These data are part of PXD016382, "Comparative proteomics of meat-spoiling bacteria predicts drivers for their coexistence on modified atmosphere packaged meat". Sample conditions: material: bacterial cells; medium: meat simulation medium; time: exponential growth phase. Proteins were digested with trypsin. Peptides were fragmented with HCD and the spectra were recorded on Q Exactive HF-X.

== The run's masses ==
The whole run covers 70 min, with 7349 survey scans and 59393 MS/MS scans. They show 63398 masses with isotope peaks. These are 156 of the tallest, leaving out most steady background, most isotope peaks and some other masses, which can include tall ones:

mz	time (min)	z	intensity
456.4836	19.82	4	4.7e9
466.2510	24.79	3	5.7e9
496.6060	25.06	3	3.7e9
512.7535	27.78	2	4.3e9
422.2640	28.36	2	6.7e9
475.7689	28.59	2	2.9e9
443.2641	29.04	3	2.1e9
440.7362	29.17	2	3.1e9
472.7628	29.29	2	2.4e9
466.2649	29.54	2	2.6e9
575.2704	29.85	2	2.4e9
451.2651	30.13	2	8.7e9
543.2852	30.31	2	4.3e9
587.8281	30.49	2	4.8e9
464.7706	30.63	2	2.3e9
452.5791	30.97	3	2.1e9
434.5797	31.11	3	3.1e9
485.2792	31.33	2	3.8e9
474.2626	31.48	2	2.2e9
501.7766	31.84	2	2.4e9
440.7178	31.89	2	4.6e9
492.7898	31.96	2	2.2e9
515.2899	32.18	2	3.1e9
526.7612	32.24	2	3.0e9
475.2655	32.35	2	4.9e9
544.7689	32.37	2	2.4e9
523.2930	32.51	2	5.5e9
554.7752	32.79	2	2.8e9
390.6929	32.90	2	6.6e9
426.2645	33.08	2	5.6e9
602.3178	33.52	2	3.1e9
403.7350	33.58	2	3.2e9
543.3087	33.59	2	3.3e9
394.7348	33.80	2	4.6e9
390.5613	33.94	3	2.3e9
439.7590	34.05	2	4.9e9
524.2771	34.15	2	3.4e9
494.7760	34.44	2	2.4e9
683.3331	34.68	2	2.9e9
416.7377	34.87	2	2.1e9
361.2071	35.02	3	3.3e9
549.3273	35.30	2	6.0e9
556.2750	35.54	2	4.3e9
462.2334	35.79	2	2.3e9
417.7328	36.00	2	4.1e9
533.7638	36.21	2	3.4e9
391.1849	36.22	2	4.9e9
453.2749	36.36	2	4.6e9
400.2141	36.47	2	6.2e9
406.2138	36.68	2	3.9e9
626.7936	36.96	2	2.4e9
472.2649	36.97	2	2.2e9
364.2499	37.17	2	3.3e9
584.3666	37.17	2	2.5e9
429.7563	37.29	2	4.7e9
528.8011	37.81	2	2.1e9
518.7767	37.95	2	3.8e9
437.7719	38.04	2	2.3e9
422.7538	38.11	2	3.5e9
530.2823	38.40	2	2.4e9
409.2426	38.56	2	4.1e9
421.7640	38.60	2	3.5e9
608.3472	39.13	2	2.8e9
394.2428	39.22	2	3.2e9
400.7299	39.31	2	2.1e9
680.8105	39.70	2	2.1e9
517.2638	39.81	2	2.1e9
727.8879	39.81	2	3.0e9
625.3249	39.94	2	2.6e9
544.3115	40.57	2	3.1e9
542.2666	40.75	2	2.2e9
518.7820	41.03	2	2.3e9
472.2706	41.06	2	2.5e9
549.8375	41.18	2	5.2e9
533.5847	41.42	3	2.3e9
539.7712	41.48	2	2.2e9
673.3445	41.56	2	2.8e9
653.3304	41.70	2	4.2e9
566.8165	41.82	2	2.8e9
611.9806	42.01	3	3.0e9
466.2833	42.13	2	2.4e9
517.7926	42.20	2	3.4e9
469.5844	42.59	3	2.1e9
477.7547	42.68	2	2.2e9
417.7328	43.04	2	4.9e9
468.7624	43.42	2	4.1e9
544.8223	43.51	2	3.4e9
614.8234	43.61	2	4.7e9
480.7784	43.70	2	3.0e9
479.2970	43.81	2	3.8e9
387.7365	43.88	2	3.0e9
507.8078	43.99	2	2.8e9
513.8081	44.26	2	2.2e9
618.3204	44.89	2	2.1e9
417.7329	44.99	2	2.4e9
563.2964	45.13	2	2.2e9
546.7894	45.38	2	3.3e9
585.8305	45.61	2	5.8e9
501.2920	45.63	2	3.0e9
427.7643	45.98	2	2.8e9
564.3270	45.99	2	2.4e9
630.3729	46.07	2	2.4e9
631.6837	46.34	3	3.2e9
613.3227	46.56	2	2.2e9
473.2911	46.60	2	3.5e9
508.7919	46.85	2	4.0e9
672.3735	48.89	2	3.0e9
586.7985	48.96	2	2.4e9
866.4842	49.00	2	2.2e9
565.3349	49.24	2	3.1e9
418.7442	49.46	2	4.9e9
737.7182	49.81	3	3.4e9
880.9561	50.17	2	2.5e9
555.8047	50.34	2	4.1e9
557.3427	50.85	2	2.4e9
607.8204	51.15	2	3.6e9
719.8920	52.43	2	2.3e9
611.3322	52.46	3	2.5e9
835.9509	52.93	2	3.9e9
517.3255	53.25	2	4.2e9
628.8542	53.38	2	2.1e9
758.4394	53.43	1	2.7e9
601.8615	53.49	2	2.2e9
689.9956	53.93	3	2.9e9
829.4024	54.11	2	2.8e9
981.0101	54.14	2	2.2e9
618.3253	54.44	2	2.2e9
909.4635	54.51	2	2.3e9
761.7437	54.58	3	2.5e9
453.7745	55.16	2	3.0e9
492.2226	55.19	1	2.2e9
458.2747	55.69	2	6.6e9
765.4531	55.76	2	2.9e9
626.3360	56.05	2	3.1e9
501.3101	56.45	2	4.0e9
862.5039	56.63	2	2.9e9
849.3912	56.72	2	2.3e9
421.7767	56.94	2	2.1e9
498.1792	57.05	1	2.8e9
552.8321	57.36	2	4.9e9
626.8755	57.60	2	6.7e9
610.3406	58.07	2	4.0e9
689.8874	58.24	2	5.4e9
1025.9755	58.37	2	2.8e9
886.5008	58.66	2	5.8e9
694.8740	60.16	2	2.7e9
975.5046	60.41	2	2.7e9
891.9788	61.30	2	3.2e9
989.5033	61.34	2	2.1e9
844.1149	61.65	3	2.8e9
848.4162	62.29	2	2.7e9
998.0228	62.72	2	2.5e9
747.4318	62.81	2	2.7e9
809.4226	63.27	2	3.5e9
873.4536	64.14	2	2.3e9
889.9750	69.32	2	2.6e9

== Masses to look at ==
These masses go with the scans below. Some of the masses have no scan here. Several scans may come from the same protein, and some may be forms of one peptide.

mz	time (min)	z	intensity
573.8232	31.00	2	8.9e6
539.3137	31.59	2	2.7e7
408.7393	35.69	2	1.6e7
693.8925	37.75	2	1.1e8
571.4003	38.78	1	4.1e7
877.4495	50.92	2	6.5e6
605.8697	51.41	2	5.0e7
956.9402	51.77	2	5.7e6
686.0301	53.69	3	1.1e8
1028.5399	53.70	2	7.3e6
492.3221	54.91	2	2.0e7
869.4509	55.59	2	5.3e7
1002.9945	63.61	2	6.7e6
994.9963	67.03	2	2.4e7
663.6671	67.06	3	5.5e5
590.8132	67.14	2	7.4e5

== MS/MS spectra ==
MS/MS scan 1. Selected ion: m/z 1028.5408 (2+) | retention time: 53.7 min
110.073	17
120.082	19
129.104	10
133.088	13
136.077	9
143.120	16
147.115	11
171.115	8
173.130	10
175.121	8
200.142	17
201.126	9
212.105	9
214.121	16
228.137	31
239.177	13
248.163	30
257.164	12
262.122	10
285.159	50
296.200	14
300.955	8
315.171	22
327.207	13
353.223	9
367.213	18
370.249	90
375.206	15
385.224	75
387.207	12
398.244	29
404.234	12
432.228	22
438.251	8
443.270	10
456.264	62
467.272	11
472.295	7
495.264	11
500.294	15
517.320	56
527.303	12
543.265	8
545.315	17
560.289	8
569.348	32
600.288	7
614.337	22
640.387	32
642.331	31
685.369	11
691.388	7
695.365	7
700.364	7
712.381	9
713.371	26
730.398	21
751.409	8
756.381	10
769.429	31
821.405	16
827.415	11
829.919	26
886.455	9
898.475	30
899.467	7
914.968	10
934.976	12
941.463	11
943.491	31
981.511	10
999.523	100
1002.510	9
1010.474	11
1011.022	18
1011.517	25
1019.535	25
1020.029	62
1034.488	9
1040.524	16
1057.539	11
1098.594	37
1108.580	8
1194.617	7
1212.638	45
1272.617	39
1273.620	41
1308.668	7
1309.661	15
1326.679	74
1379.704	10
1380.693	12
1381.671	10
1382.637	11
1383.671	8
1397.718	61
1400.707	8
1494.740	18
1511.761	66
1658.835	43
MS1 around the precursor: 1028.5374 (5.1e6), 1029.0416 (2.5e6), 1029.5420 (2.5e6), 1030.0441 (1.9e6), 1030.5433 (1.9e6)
Annotation:
110.073 imm(H)
120.082 imm(F)
129.104 y1-H2O
143.120 a2
147.115 y1
171.115 b2
173.130 int. VT-CO
200.142 a3
201.126 int. VT
214.121 int. NV
228.137 b3
248.163 y2
257.164 a4
262.122 int. FN
285.159 b4
315.171 int. NVT
367.213 y3-H2O
370.249 a5
375.206 int. LFN
385.224 y3
398.244 b5
432.228 int. GLFN
438.251 y4-H2O
456.264 y4
517.320 a6
527.303 b6-H2O
545.315 b6
569.348 y5
640.387 y6
642.331 b7-NH3
712.381 b8-H2O
713.371 b8-NH3
730.398 b8
756.381 y14++
769.429 y7
821.405 y15-NH3++
827.415 b9-NH3
829.919 y15++
886.455 y16++
898.475 y8
914.968 y17++
934.976 y18-NH3++
941.463 b10-NH3
943.491 y18++
981.511 y9-H2O
999.523 y9
1019.535 prec-H2O++
1020.029 prec-NH3++
1040.524 b11-NH3
1098.594 y10
1194.617 y11-H2O
1212.638 y11
1308.668 y12-H2O
1309.661 y12-NH3
1326.679 y12
1379.704 y13-H2O
1380.693 y13-NH3
1397.718 y13
1494.740 y14-NH3
1511.761 y14
1658.835 y15
Top candidate: GLGGLFNANNVTEEALAHTK, probability 99%
Source protein: Chromosome (Plasmid) partitioning protein ParB / Stage 0 sporulation protein J (C122C_0775, A0A9Q3SXN3)

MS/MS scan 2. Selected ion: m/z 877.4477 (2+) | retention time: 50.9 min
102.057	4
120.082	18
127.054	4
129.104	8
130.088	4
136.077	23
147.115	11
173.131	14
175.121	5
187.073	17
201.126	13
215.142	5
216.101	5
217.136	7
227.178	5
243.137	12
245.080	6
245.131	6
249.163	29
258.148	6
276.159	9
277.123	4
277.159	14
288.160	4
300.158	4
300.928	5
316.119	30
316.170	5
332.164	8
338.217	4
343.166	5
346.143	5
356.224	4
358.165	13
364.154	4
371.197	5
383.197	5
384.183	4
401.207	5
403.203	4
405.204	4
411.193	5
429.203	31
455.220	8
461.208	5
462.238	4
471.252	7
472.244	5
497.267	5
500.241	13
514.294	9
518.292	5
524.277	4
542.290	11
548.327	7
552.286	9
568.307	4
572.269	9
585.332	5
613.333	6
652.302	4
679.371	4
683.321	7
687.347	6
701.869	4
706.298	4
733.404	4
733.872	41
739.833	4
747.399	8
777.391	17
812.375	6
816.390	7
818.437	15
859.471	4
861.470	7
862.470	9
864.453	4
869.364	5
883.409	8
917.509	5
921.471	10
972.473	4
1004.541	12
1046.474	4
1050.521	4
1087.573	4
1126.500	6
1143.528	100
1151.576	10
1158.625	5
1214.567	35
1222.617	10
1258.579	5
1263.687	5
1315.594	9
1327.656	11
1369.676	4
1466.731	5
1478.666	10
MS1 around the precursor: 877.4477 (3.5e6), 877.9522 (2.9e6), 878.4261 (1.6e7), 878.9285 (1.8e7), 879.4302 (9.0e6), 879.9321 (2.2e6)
Annotation:
102.057 imm(E)
120.082 imm(F)
129.104 y1-H2O
130.088 y1-NH3
147.115 y1
173.131 a2
201.126 b2
258.148 y2-H2O
276.159 y2
288.160 b3
316.170 int. PFA
332.164 int. SPF
371.197 int. QLE
403.203 int. SPFA
405.204 y3
472.244 int. TQLE
500.241 int. QLEE
518.292 y4
701.869 y13-CH4SO++
733.872 y13++
747.399 y6
777.391 y14++
818.437 y7
917.509 y8
1004.541 y9
1087.573 y10-CH4SO
1151.576 y10
1222.617 y11
1369.676 y12
1466.731 y13
Top candidate: TVSPFAM[+15.9949]SVATQLEEK, probability 99%
Source protein: Chromosome (Plasmid) partitioning protein ParB / Stage 0 sporulation protein J (C122C_0775, A0A9Q3SXN3)
Probable second peptide in the scan: ADELLAPYAEMNYQK [z=2] - b2 187.073, b3 316.119, b4 429.203, b5 542.290, y4 552.286, y6 812.375, y7 883.409, y8 1046.474, y9 1143.528, y10 1214.567, y11 1327.656

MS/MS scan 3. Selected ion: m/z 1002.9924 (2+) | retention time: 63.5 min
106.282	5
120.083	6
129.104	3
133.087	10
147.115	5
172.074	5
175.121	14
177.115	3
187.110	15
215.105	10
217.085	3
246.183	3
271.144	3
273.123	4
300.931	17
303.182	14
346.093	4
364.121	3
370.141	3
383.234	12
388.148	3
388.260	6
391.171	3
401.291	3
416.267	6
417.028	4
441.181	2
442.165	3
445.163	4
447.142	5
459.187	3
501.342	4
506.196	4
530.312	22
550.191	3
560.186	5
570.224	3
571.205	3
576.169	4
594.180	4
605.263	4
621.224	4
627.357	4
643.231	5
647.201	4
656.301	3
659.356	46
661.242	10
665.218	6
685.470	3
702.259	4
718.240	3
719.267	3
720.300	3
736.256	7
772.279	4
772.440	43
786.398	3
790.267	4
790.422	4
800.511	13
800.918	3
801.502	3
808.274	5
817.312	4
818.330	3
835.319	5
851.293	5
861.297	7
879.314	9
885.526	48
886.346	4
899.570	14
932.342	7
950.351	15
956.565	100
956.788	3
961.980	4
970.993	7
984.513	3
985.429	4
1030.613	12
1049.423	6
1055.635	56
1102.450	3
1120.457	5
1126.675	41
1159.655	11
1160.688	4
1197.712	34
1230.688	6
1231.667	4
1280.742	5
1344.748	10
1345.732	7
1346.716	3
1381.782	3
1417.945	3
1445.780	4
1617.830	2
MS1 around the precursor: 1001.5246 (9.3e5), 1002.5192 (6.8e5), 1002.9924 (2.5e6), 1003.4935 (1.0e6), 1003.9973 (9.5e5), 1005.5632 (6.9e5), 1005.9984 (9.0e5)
Annotation:
175.121 y1
187.110 a2
215.105 b2
217.085 int. DT
303.182 y2
346.093 int. DDD
364.121 int. DTM[+15.9949]
391.171 int. TM[+15.9949]AA
416.267 y3
445.163 b4
447.142 int. DDDT
530.312 y4
560.186 b5
643.231 b6-H2O
659.356 y5
661.242 b6
772.440 y6
790.267 b7-H2O
808.274 b7
861.297 b8-H2O
879.314 b8
885.526 y7
932.342 b9-H2O
950.351 b9
956.565 y8
970.993 prec-CH4SO++
985.429 b10-CH4SO
1049.423 b10
1055.635 y9
1102.450 b11-H2O
1120.457 b11
1126.675 y10
1197.712 y11
1280.742 y12-CH4SO
1344.748 y12
Top candidate: DVDDDTM[+15.9949]AAVALIENLQR, probability 99%
Source protein: Chromosome (Plasmid) partitioning protein ParB / Stage 0 sporulation protein J (C122C_0775, A0A9Q3SXN3)

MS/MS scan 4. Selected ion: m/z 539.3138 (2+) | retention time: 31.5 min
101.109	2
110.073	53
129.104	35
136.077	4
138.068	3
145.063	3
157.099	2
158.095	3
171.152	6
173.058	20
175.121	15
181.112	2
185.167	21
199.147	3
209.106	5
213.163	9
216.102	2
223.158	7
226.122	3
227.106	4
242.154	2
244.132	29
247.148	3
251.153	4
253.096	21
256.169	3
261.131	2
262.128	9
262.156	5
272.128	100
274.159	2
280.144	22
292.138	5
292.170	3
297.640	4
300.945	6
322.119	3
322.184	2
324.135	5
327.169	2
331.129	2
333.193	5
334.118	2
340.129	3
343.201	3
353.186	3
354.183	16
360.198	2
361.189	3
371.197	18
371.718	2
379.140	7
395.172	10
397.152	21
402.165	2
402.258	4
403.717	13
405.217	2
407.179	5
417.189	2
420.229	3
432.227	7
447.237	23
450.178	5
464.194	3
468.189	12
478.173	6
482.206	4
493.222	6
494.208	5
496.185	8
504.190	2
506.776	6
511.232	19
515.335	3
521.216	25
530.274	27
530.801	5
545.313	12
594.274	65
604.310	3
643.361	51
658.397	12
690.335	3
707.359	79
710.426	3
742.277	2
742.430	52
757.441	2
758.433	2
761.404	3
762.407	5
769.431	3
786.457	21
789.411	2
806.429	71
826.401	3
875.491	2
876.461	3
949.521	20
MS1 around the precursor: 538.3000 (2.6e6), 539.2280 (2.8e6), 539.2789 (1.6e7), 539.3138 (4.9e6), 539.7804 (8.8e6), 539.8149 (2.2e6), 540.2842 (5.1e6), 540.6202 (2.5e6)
Annotation:
101.109 a1
136.077 imm(Y)
158.095 y1-NH3
175.121 y1
274.159 b2-H2O
292.170 b2
361.189 y3
420.229 b3
432.227 y4
530.801 prec-NH3++
545.313 y5
658.397 y6
757.441 b7-NH3
769.431 y7-NH3
786.457 y7
949.521 y8
Top candidate: KYQIIAGER, probability 90%
Source protein: Chromosome (Plasmid) partitioning protein ParB / Stage 0 sporulation protein J (C122C_0775, A0A9Q3SXN3)
Probable second peptide in the scan: DGVVIM[+15.9949]NASR [z=2] - b2 173.058, y2 262.156, b3 272.128, y3 333.193, b4 371.197, y4 447.237, y5 594.274, y6 707.359, y7 806.429

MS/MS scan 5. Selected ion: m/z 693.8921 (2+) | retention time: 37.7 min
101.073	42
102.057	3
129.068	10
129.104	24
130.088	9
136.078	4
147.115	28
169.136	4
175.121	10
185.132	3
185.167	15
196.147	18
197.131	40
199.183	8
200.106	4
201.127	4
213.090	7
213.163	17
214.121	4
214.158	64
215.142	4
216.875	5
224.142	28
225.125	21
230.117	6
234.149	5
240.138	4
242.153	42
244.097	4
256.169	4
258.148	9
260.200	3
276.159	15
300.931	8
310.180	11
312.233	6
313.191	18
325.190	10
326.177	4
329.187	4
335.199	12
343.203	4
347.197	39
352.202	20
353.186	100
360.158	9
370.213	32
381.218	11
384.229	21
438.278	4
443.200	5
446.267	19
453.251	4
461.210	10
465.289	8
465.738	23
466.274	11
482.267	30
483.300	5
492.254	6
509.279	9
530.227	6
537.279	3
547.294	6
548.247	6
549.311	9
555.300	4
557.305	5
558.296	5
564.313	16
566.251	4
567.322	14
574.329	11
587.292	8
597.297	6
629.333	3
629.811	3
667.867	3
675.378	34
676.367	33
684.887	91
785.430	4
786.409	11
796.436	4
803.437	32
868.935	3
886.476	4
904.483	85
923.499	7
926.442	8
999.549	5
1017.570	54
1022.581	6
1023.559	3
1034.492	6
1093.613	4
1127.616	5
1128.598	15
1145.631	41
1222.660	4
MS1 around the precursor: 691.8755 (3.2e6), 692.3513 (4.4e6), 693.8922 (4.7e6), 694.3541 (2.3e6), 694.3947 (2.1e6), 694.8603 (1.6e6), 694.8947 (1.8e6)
Annotation:
101.073 a1
102.057 imm(E)
129.104 y1-H2O
130.088 y1-NH3
147.115 y1
197.131 int. LT-H2O
214.158 a2
215.142 int. LT
224.142 b2-H2O
225.125 b2-NH3
230.117 int. TQ
242.153 b2
258.148 y2-H2O
276.159 y2
325.190 int. QLT-H2O
329.187 y3-H2O
343.203 int. QLT
347.197 y3
352.202 b3-H2O
353.186 b3-NH3
370.213 b3
446.267 y4
465.289 b4-H2O
466.274 b4-NH3
483.300 b4
557.305 y5-NH3
564.313 y10-H2O++
567.322 b5-NH3
574.329 y5
675.378 y6
684.887 prec-H2O++
785.430 y7-H2O
786.409 y7-NH3
796.436 b7-NH3
803.437 y7
886.476 y8-H2O
904.483 y8
923.499 b8-H2O
1017.570 y9
1022.581 b9-H2O
1023.559 b9-NH3
1093.613 b10-H2O
1127.616 y10-H2O
1128.598 y10-NH3
1145.631 y10
1222.660 b11-H2O
Top candidate: QLQLTQTQVAEK, probability 99%
Source protein: Chromosome (Plasmid) partitioning protein ParB / Stage 0 sporulation protein J (C122C_0775, A0A9Q3SXN3)

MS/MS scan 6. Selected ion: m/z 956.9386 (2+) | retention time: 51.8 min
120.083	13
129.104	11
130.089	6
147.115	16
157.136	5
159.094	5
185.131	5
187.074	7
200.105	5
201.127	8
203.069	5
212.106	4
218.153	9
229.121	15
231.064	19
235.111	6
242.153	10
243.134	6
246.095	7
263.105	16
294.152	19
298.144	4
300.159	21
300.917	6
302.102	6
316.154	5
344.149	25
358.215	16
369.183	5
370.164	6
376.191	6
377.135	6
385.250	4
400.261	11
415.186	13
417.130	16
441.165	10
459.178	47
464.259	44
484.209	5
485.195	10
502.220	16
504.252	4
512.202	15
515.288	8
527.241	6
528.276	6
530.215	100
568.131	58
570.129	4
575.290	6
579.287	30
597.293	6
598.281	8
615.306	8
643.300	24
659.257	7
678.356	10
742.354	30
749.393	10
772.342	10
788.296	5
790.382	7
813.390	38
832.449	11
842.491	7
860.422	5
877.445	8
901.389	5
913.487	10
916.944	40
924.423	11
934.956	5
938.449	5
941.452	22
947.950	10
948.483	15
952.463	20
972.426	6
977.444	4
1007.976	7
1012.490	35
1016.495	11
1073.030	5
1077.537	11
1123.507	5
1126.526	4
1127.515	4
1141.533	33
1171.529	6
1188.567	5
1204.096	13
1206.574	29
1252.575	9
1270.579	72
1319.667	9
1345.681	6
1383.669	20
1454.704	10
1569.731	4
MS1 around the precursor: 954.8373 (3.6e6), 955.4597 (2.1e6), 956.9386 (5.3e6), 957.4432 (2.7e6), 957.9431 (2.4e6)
Annotation:
129.104 y1-H2O
130.089 y1-NH3
147.115 y1
157.136 int. AI-CO
185.131 int. AI
187.074 int. DA
200.105 int. AQ
201.127 int. DL-CO
203.069 a2
229.121 int. DL
231.064 b2
235.111 int. AY
294.152 y2
300.159 int. LDA
316.154 a3
344.149 b3
400.261 y4-CH4SO
415.186 int. DLDA
441.165 b4-H2O
459.178 b4
464.259 y4
502.220 a5
512.202 b5-H2O
515.288 y5-CH4SO
530.215 b5
579.287 y5
615.306 a6
643.300 b6
678.356 y6-CH4SO
742.354 y6
749.393 y7-CH4SO
772.342 b7
813.390 y7
901.389 b8
924.423 y8-NH3
941.452 y8
972.426 b9
1012.490 y9
1077.537 y10-CH4SO
1141.533 y10
1171.529 b11
1206.574 y11-CH4SO
1252.575 y11-H2O
1270.579 y11
1319.667 y12-CH4SO
1383.669 y12
1454.704 y13
1569.731 y14
Top candidate: DDLDAIEEAQAYDGLM[+15.9949]K, probability 99%
Source protein: Chromosome (Plasmid) partitioning protein ParB / Stage 0 sporulation protein J (C122C_0775, A0A9Q3SXN3)

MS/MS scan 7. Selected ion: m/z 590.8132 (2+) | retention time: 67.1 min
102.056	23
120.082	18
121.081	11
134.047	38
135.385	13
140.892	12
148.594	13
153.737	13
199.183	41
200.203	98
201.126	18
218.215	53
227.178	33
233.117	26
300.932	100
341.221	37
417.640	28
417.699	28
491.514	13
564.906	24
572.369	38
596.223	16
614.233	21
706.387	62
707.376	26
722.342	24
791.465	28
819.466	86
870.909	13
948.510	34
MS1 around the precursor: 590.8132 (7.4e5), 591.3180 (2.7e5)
Annotation:
102.056 imm(E)
134.047 y1
199.183 a2
227.178 b2
233.117 y2
341.221 b3
596.223 y5-H2O
614.233 y5
706.387 b6
819.466 b7
948.510 b8
Top candidate: ILNLLDIEVD with an aluminium ion in place of three protons (+23.958 Da); the site is not settled, probability 90%
Source protein: Chromosome (Plasmid) partitioning protein ParB / Stage 0 sporulation protein J (C122C_0775, A0A9Q3SXN3)

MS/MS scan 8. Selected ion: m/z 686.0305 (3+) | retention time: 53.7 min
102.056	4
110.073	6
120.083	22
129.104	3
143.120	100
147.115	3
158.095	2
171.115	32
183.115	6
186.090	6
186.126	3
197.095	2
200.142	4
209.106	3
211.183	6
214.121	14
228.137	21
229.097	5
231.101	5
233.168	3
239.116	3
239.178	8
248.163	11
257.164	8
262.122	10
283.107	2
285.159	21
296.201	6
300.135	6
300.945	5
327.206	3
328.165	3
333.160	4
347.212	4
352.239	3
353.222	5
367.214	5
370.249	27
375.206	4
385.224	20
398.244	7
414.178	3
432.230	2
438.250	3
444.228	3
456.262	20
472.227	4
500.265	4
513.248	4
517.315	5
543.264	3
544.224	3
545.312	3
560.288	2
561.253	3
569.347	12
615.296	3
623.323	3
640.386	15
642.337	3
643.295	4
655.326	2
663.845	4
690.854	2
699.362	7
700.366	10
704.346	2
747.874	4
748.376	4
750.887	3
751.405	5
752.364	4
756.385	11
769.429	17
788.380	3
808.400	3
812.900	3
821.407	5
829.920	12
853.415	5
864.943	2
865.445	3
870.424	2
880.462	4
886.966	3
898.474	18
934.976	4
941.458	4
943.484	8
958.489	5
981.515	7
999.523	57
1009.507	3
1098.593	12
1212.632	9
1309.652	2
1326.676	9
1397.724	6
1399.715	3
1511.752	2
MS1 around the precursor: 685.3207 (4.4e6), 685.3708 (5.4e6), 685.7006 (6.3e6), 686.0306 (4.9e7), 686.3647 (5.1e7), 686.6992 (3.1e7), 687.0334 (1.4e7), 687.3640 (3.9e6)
The same neutral mass as scan 1, at another charge and at about the same time. Shared peaks include scan 1's y10, y11, y12, y13, y14, y14++, y15++ and y18++.
Annotation:
102.056 imm(E)
110.073 imm(H)
120.083 imm(F)
129.104 y1-H2O
143.120 a2
147.115 y1
158.095 int. NA-CO
171.115 b2
186.090 int. NA
186.126 int. NV-CO
200.142 a3
209.106 int. AH
214.121 int. NV
228.137 b3
229.097 int. NN
231.101 int. TE
239.116 int. HT
248.163 y2
257.164 a4
262.122 int. FN
285.159 b4
300.135 int. NAN
328.165 int. NNV
333.160 int. FNA
367.214 y3-H2O
370.249 a5
375.206 int. LFN
385.224 y3
398.244 b5
414.178 int. NANN
432.230 int. GLFN
438.250 y4-H2O
456.262 y4
500.265 y9++
545.312 b6
569.347 y5
640.386 y6
642.337 b7-NH3
655.326 y12-NH3++
663.845 y12++
690.854 y13-NH3++
699.362 y13++
747.874 y14-NH3++
748.376 y14-NH3++ isotope
756.385 y14++
769.429 y7
821.407 y15-NH3++
829.920 y15++
880.462 y8-H2O
898.474 y8
934.976 y18-NH3++
941.458 b10-NH3
943.484 y18++
958.489 b10
981.515 y9-H2O
999.523 y9
1098.593 y10
1212.632 y11
1309.652 y12-NH3
1326.676 y12
1397.724 y13
1511.752 y14
Top candidate: GLGGLFNANNVTEEALAHTK, probability 99%
Source protein: Chromosome (Plasmid) partitioning protein ParB / Stage 0 sporulation protein J (C122C_0775, A0A9Q3SXN3)

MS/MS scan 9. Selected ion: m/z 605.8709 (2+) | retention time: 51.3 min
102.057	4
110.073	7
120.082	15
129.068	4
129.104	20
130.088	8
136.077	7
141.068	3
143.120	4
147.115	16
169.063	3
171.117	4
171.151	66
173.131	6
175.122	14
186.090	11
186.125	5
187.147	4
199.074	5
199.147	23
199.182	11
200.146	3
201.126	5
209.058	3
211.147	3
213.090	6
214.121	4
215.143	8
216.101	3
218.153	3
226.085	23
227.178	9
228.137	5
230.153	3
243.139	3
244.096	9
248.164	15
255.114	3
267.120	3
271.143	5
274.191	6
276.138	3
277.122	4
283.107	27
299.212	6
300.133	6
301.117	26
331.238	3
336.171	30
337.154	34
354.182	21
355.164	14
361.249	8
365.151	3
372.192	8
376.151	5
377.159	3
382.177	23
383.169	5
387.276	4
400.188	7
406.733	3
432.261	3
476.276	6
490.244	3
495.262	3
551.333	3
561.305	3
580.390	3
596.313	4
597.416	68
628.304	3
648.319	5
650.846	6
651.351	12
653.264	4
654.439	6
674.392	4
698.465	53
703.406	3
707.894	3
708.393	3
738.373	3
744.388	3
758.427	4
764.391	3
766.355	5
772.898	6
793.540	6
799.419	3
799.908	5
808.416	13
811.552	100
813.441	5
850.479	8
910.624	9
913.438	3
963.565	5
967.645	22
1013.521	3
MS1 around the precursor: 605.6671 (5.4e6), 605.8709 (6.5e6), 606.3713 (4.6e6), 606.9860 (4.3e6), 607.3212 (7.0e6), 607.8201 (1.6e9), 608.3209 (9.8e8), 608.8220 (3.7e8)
Annotation:
102.057 a1
175.122 y1
187.147 int. LT-CO
199.182 int. II-CO
211.147 int. PI
215.143 int. LT
216.101 a2
226.085 b2-H2O
227.178 int. II
244.096 b2
271.143 int. NGV
274.191 y2
283.107 b3-H2O
299.212 y5++
301.117 b3
372.192 a4
382.177 b4-H2O
387.276 y3
400.188 b4
495.262 b5-H2O
580.390 y5-NH3
596.313 b6-H2O
597.416 y5
698.465 y6
793.540 y7-H2O
811.552 y7
910.624 y8
967.645 y9
Top candidate: ENGVLTPIIVR, probability 99%
Source protein: Chromosome (Plasmid) partitioning protein ParB / Stage 0 sporulation protein J (C122C_0775, A0A9Q3SXN3)
Probable second peptide in the scan: VVAGGTDNHLFNLDLTK [z=3] - y1 147.115, b2 199.147, y2 248.164, y3 361.249, y4 476.276, y6 703.406, y7 850.479, y8 963.565

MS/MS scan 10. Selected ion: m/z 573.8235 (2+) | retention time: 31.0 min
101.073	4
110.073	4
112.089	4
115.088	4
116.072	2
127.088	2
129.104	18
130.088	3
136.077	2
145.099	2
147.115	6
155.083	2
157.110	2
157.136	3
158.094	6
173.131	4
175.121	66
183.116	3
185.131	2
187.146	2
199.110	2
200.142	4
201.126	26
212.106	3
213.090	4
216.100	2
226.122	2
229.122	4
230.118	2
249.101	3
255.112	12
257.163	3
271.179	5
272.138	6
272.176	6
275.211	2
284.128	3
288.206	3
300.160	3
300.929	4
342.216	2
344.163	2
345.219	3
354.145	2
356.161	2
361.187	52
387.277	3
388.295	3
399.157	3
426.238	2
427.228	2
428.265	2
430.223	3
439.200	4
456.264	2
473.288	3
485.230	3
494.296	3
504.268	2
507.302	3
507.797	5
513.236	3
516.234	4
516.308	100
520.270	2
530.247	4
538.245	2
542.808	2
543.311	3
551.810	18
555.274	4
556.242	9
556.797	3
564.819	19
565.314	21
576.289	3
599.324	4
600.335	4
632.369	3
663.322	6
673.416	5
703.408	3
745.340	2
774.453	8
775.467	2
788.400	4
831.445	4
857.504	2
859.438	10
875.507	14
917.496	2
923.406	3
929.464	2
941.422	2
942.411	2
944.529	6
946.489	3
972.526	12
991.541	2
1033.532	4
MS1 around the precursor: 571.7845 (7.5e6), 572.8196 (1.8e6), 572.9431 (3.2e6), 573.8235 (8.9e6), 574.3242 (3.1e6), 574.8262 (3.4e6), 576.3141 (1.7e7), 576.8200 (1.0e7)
Annotation:
112.089 imm(R-NH3)
157.110 y1-H2O
157.136 int. AL-CO
158.094 y1-NH3
175.121 y1
185.131 int. AL
216.100 int. TN
255.112 b2-NH3
271.179 y2-NH3
272.138 b2
288.206 y2
342.216 y3-NH3
356.161 b3-NH3
430.223 b8++
456.264 y4-NH3
473.288 y4
507.302 y9-H2O++
507.797 y9-NH3++
516.308 y9++
564.819 prec-H2O++
565.314 prec-NH3++
774.453 y7
788.400 b7
831.445 a8
859.438 b8
875.507 y8
944.529 a9
972.526 b9
Top candidate: DRTTVTNALR, probability 99%
Source protein: Chromosome (Plasmid) partitioning protein ParB / Stage 0 sporulation protein J (C122C_0775, A0A9Q3SXN3)
Probable second peptide in the scan: ISDQASLSPTK [z=2] - y1 147.115, b2 201.126, y3 345.219, y6 632.369, y7 703.408, y10 1033.532

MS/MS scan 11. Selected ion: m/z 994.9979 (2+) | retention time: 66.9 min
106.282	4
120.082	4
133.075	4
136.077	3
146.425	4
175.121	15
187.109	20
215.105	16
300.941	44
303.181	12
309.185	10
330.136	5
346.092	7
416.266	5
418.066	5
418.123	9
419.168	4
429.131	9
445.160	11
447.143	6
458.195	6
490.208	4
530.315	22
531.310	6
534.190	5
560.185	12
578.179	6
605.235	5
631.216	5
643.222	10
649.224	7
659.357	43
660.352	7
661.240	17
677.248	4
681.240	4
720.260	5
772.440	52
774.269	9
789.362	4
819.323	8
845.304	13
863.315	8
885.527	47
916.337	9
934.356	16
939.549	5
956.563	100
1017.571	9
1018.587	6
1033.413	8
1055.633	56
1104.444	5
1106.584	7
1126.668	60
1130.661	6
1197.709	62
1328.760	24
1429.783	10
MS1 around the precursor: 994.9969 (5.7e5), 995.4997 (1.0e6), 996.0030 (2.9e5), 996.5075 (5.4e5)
Compared with scan 3, this peptide measures about 15.99 Da lighter. Shared peaks include that scan's y4, y5, y6, y7, y8, y9, y10 and y11. Shifted by that mass: that scan's b8 to 863.315, b9 to 934.356, b10 to 1033.413, y12 to 1328.760.
Annotation:
175.121 y1
187.109 a2
215.105 b2
303.181 y2
330.136 b3
346.092 int. DDD
416.266 y3
445.160 b4
447.143 int. DDDT
530.315 y4
560.185 b5
643.222 b6-H2O
659.357 y5
661.240 b6
772.440 y6
774.269 b7-H2O
845.304 b8-H2O
863.315 b8
885.527 y7
916.337 b9-H2O
934.356 b9
956.563 y8
1033.413 b10
1055.633 y9
1126.668 y10
1197.709 y11
1328.760 y12
1429.783 y13
Top candidate: DVDDDTMAAVALIENLQR, probability 99%
Source protein: Chromosome (Plasmid) partitioning protein ParB / Stage 0 sporulation protein J (C122C_0775, A0A9Q3SXN3)

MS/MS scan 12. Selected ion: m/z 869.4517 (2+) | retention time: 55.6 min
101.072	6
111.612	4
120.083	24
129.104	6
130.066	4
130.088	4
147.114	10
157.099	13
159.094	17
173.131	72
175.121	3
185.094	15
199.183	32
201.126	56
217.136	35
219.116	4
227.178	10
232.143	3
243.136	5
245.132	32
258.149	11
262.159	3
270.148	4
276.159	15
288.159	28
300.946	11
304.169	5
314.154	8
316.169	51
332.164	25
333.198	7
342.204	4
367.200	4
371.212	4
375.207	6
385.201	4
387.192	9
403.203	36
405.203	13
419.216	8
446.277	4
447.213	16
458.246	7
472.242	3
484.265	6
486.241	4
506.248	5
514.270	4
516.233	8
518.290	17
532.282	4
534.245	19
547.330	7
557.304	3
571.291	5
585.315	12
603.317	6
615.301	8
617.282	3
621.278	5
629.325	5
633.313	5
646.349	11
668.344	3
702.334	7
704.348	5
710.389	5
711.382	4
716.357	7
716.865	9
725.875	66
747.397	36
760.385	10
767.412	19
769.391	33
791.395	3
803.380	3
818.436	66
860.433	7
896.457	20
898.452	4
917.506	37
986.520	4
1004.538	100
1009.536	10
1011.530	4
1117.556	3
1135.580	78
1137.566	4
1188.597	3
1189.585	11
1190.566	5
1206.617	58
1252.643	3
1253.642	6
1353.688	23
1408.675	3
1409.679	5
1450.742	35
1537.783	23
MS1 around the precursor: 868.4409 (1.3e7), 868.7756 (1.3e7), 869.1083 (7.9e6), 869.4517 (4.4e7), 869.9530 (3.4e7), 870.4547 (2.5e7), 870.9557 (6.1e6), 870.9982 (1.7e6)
Against scan 2, the neutral mass is about 15.99 Da lighter. Shared peaks include scan 2's y1, y2, y3, y4, y6, y7, y8 and y9. Shifted by that mass, divided by the ion's charge: scan 2's y10 to 1135.580, y11 to 1206.617, y12 to 1353.688, y13 to 1450.742, y13++ to 725.875.
Annotation:
101.072 imm(Q)
120.083 imm(F)
129.104 y1-H2O
130.088 y1-NH3
147.114 y1
157.099 int. SP-CO
173.131 a2
185.094 int. SP
201.126 b2
217.136 int. PF-CO
219.116 int. FA
243.136 int. LE
245.132 int. PF
258.149 y2-H2O
270.148 b3-H2O
276.159 y2
288.159 b3
314.154 int. SPF-H2O
316.169 int. PFA
332.164 int. SPF
367.200 b4-H2O
387.192 y3-H2O
403.203 int. SPFA
405.203 y3
447.213 int. PFAM
514.270 b5-H2O
518.290 y4
532.282 b5
534.245 int. PFAMS
585.315 b6-H2O
603.317 b6
629.325 y5-NH3
633.313 int. PFAMSV
646.349 y5
668.344 y12-H2O++
716.357 b7-H2O
716.865 y13-H2O++
725.875 y13++
747.397 y6
760.385 y14-H2O++
769.391 y14++
803.380 b8-H2O
818.436 y7
917.506 y8
986.520 y9-H2O
1004.538 y9
1135.580 y10
1188.597 y11-H2O
1189.585 y11-NH3
1206.617 y11
1353.688 y12
1450.742 y13
1537.783 y14
Top candidate: TVSPFAMSVATQLEEK, probability 99%
Source protein: Chromosome (Plasmid) partitioning protein ParB / Stage 0 sporulation protein J (C122C_0775, A0A9Q3SXN3)
Probable second peptide in the scan: IIDSQLSEHQAEGWLEGYTLTGR [z=3] - y1 175.121, b2 227.178, y2 232.143, b3 342.204, y4 446.277, y5 547.330, y6 710.389, y7 767.412, y8 896.457, y11 1252.643

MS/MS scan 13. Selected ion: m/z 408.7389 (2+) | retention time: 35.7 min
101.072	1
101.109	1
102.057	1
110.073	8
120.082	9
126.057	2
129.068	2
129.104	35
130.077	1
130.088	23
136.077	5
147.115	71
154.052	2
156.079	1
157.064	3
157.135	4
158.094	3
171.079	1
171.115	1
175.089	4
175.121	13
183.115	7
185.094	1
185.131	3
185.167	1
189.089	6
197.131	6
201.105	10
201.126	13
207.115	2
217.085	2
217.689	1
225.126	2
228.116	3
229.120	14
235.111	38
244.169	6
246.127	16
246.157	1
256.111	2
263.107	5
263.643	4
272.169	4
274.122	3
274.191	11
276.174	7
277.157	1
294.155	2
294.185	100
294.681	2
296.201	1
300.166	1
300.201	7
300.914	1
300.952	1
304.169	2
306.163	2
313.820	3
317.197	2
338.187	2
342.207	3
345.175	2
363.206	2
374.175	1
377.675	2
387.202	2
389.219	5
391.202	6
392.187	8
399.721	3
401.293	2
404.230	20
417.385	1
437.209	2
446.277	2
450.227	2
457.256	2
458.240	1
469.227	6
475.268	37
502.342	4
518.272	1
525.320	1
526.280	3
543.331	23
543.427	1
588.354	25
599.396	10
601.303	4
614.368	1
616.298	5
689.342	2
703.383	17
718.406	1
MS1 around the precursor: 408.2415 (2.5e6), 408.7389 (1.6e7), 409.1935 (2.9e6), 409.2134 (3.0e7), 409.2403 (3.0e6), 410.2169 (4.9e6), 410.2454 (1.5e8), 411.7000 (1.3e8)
Annotation:
158.094 y1-NH3
175.121 y1
201.126 a2
229.120 b2
246.157 y2
294.681 y6++
317.197 y3
342.207 b3
387.202 y4-NH3
404.230 y4
457.256 y5-H2O
458.240 y5-NH3
475.268 y5
588.354 y6
703.383 y7
Top candidate: LDIASAAR, probability 99%
Source protein: Metal homeostasis protein (C122C_0981, A0A9Q3SY84)

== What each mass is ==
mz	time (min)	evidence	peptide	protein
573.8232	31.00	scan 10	DRTTVTNALR	Chromosome (Plasmid) partitioning protein ParB / Stage 0 sporulation protein J (A0A9Q3SXN3)
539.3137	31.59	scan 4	KYQIIAGER	Chromosome (Plasmid) partitioning protein ParB / Stage 0 sporulation protein J (A0A9Q3SXN3)
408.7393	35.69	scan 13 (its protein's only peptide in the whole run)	LDIASAAR	Metal homeostasis protein (A0A9Q3SY84) (rests on one peptide)
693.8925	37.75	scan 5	QLQLTQTQVAEK	Chromosome (Plasmid) partitioning protein ParB / Stage 0 sporulation protein J (A0A9Q3SXN3)
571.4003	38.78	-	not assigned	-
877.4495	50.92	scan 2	TVSPFAM[+15.9949]SVATQLEEK	Chromosome (Plasmid) partitioning protein ParB / Stage 0 sporulation protein J (A0A9Q3SXN3)
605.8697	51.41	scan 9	ENGVLTPIIVR	Chromosome (Plasmid) partitioning protein ParB / Stage 0 sporulation protein J (A0A9Q3SXN3)
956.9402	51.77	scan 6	DDLDAIEEAQAYDGLM[+15.9949]K	Chromosome (Plasmid) partitioning protein ParB / Stage 0 sporulation protein J (A0A9Q3SXN3)
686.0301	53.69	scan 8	GLGGLFNANNVTEEALAHTK	Chromosome (Plasmid) partitioning protein ParB / Stage 0 sporulation protein J (A0A9Q3SXN3)
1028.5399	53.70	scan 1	GLGGLFNANNVTEEALAHTK	Chromosome (Plasmid) partitioning protein ParB / Stage 0 sporulation protein J (A0A9Q3SXN3)
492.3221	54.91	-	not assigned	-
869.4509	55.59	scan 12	TVSPFAMSVATQLEEK	Chromosome (Plasmid) partitioning protein ParB / Stage 0 sporulation protein J (A0A9Q3SXN3)
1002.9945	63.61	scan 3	DVDDDTM[+15.9949]AAVALIENLQR	Chromosome (Plasmid) partitioning protein ParB / Stage 0 sporulation protein J (A0A9Q3SXN3)
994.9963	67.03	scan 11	DVDDDTMAAVALIENLQR	Chromosome (Plasmid) partitioning protein ParB / Stage 0 sporulation protein J (A0A9Q3SXN3)
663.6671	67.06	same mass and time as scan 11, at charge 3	DVDDDTMAAVALIENLQR	Chromosome (Plasmid) partitioning protein ParB / Stage 0 sporulation protein J (A0A9Q3SXN3)
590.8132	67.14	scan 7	ILNLLDIEVD, carrying an aluminium ion in place of three protons (+23.958 Da) at an undetermined site	Chromosome (Plasmid) partitioning protein ParB / Stage 0 sporulation protein J (A0A9Q3SXN3)

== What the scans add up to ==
- Scans 1, 2, 3, 4, 5, 6, 7, 8, 9, 10, 11 and 12: 9 peptides of Chromosome (Plasmid) partitioning protein ParB / Stage 0 sporulation protein J (C122C_0775, A0A9Q3SXN3). These scans cover residues 11-30, 75-85, 90-98, 117-163, 167-176, 245-260 and 290-299 of its 299 residues.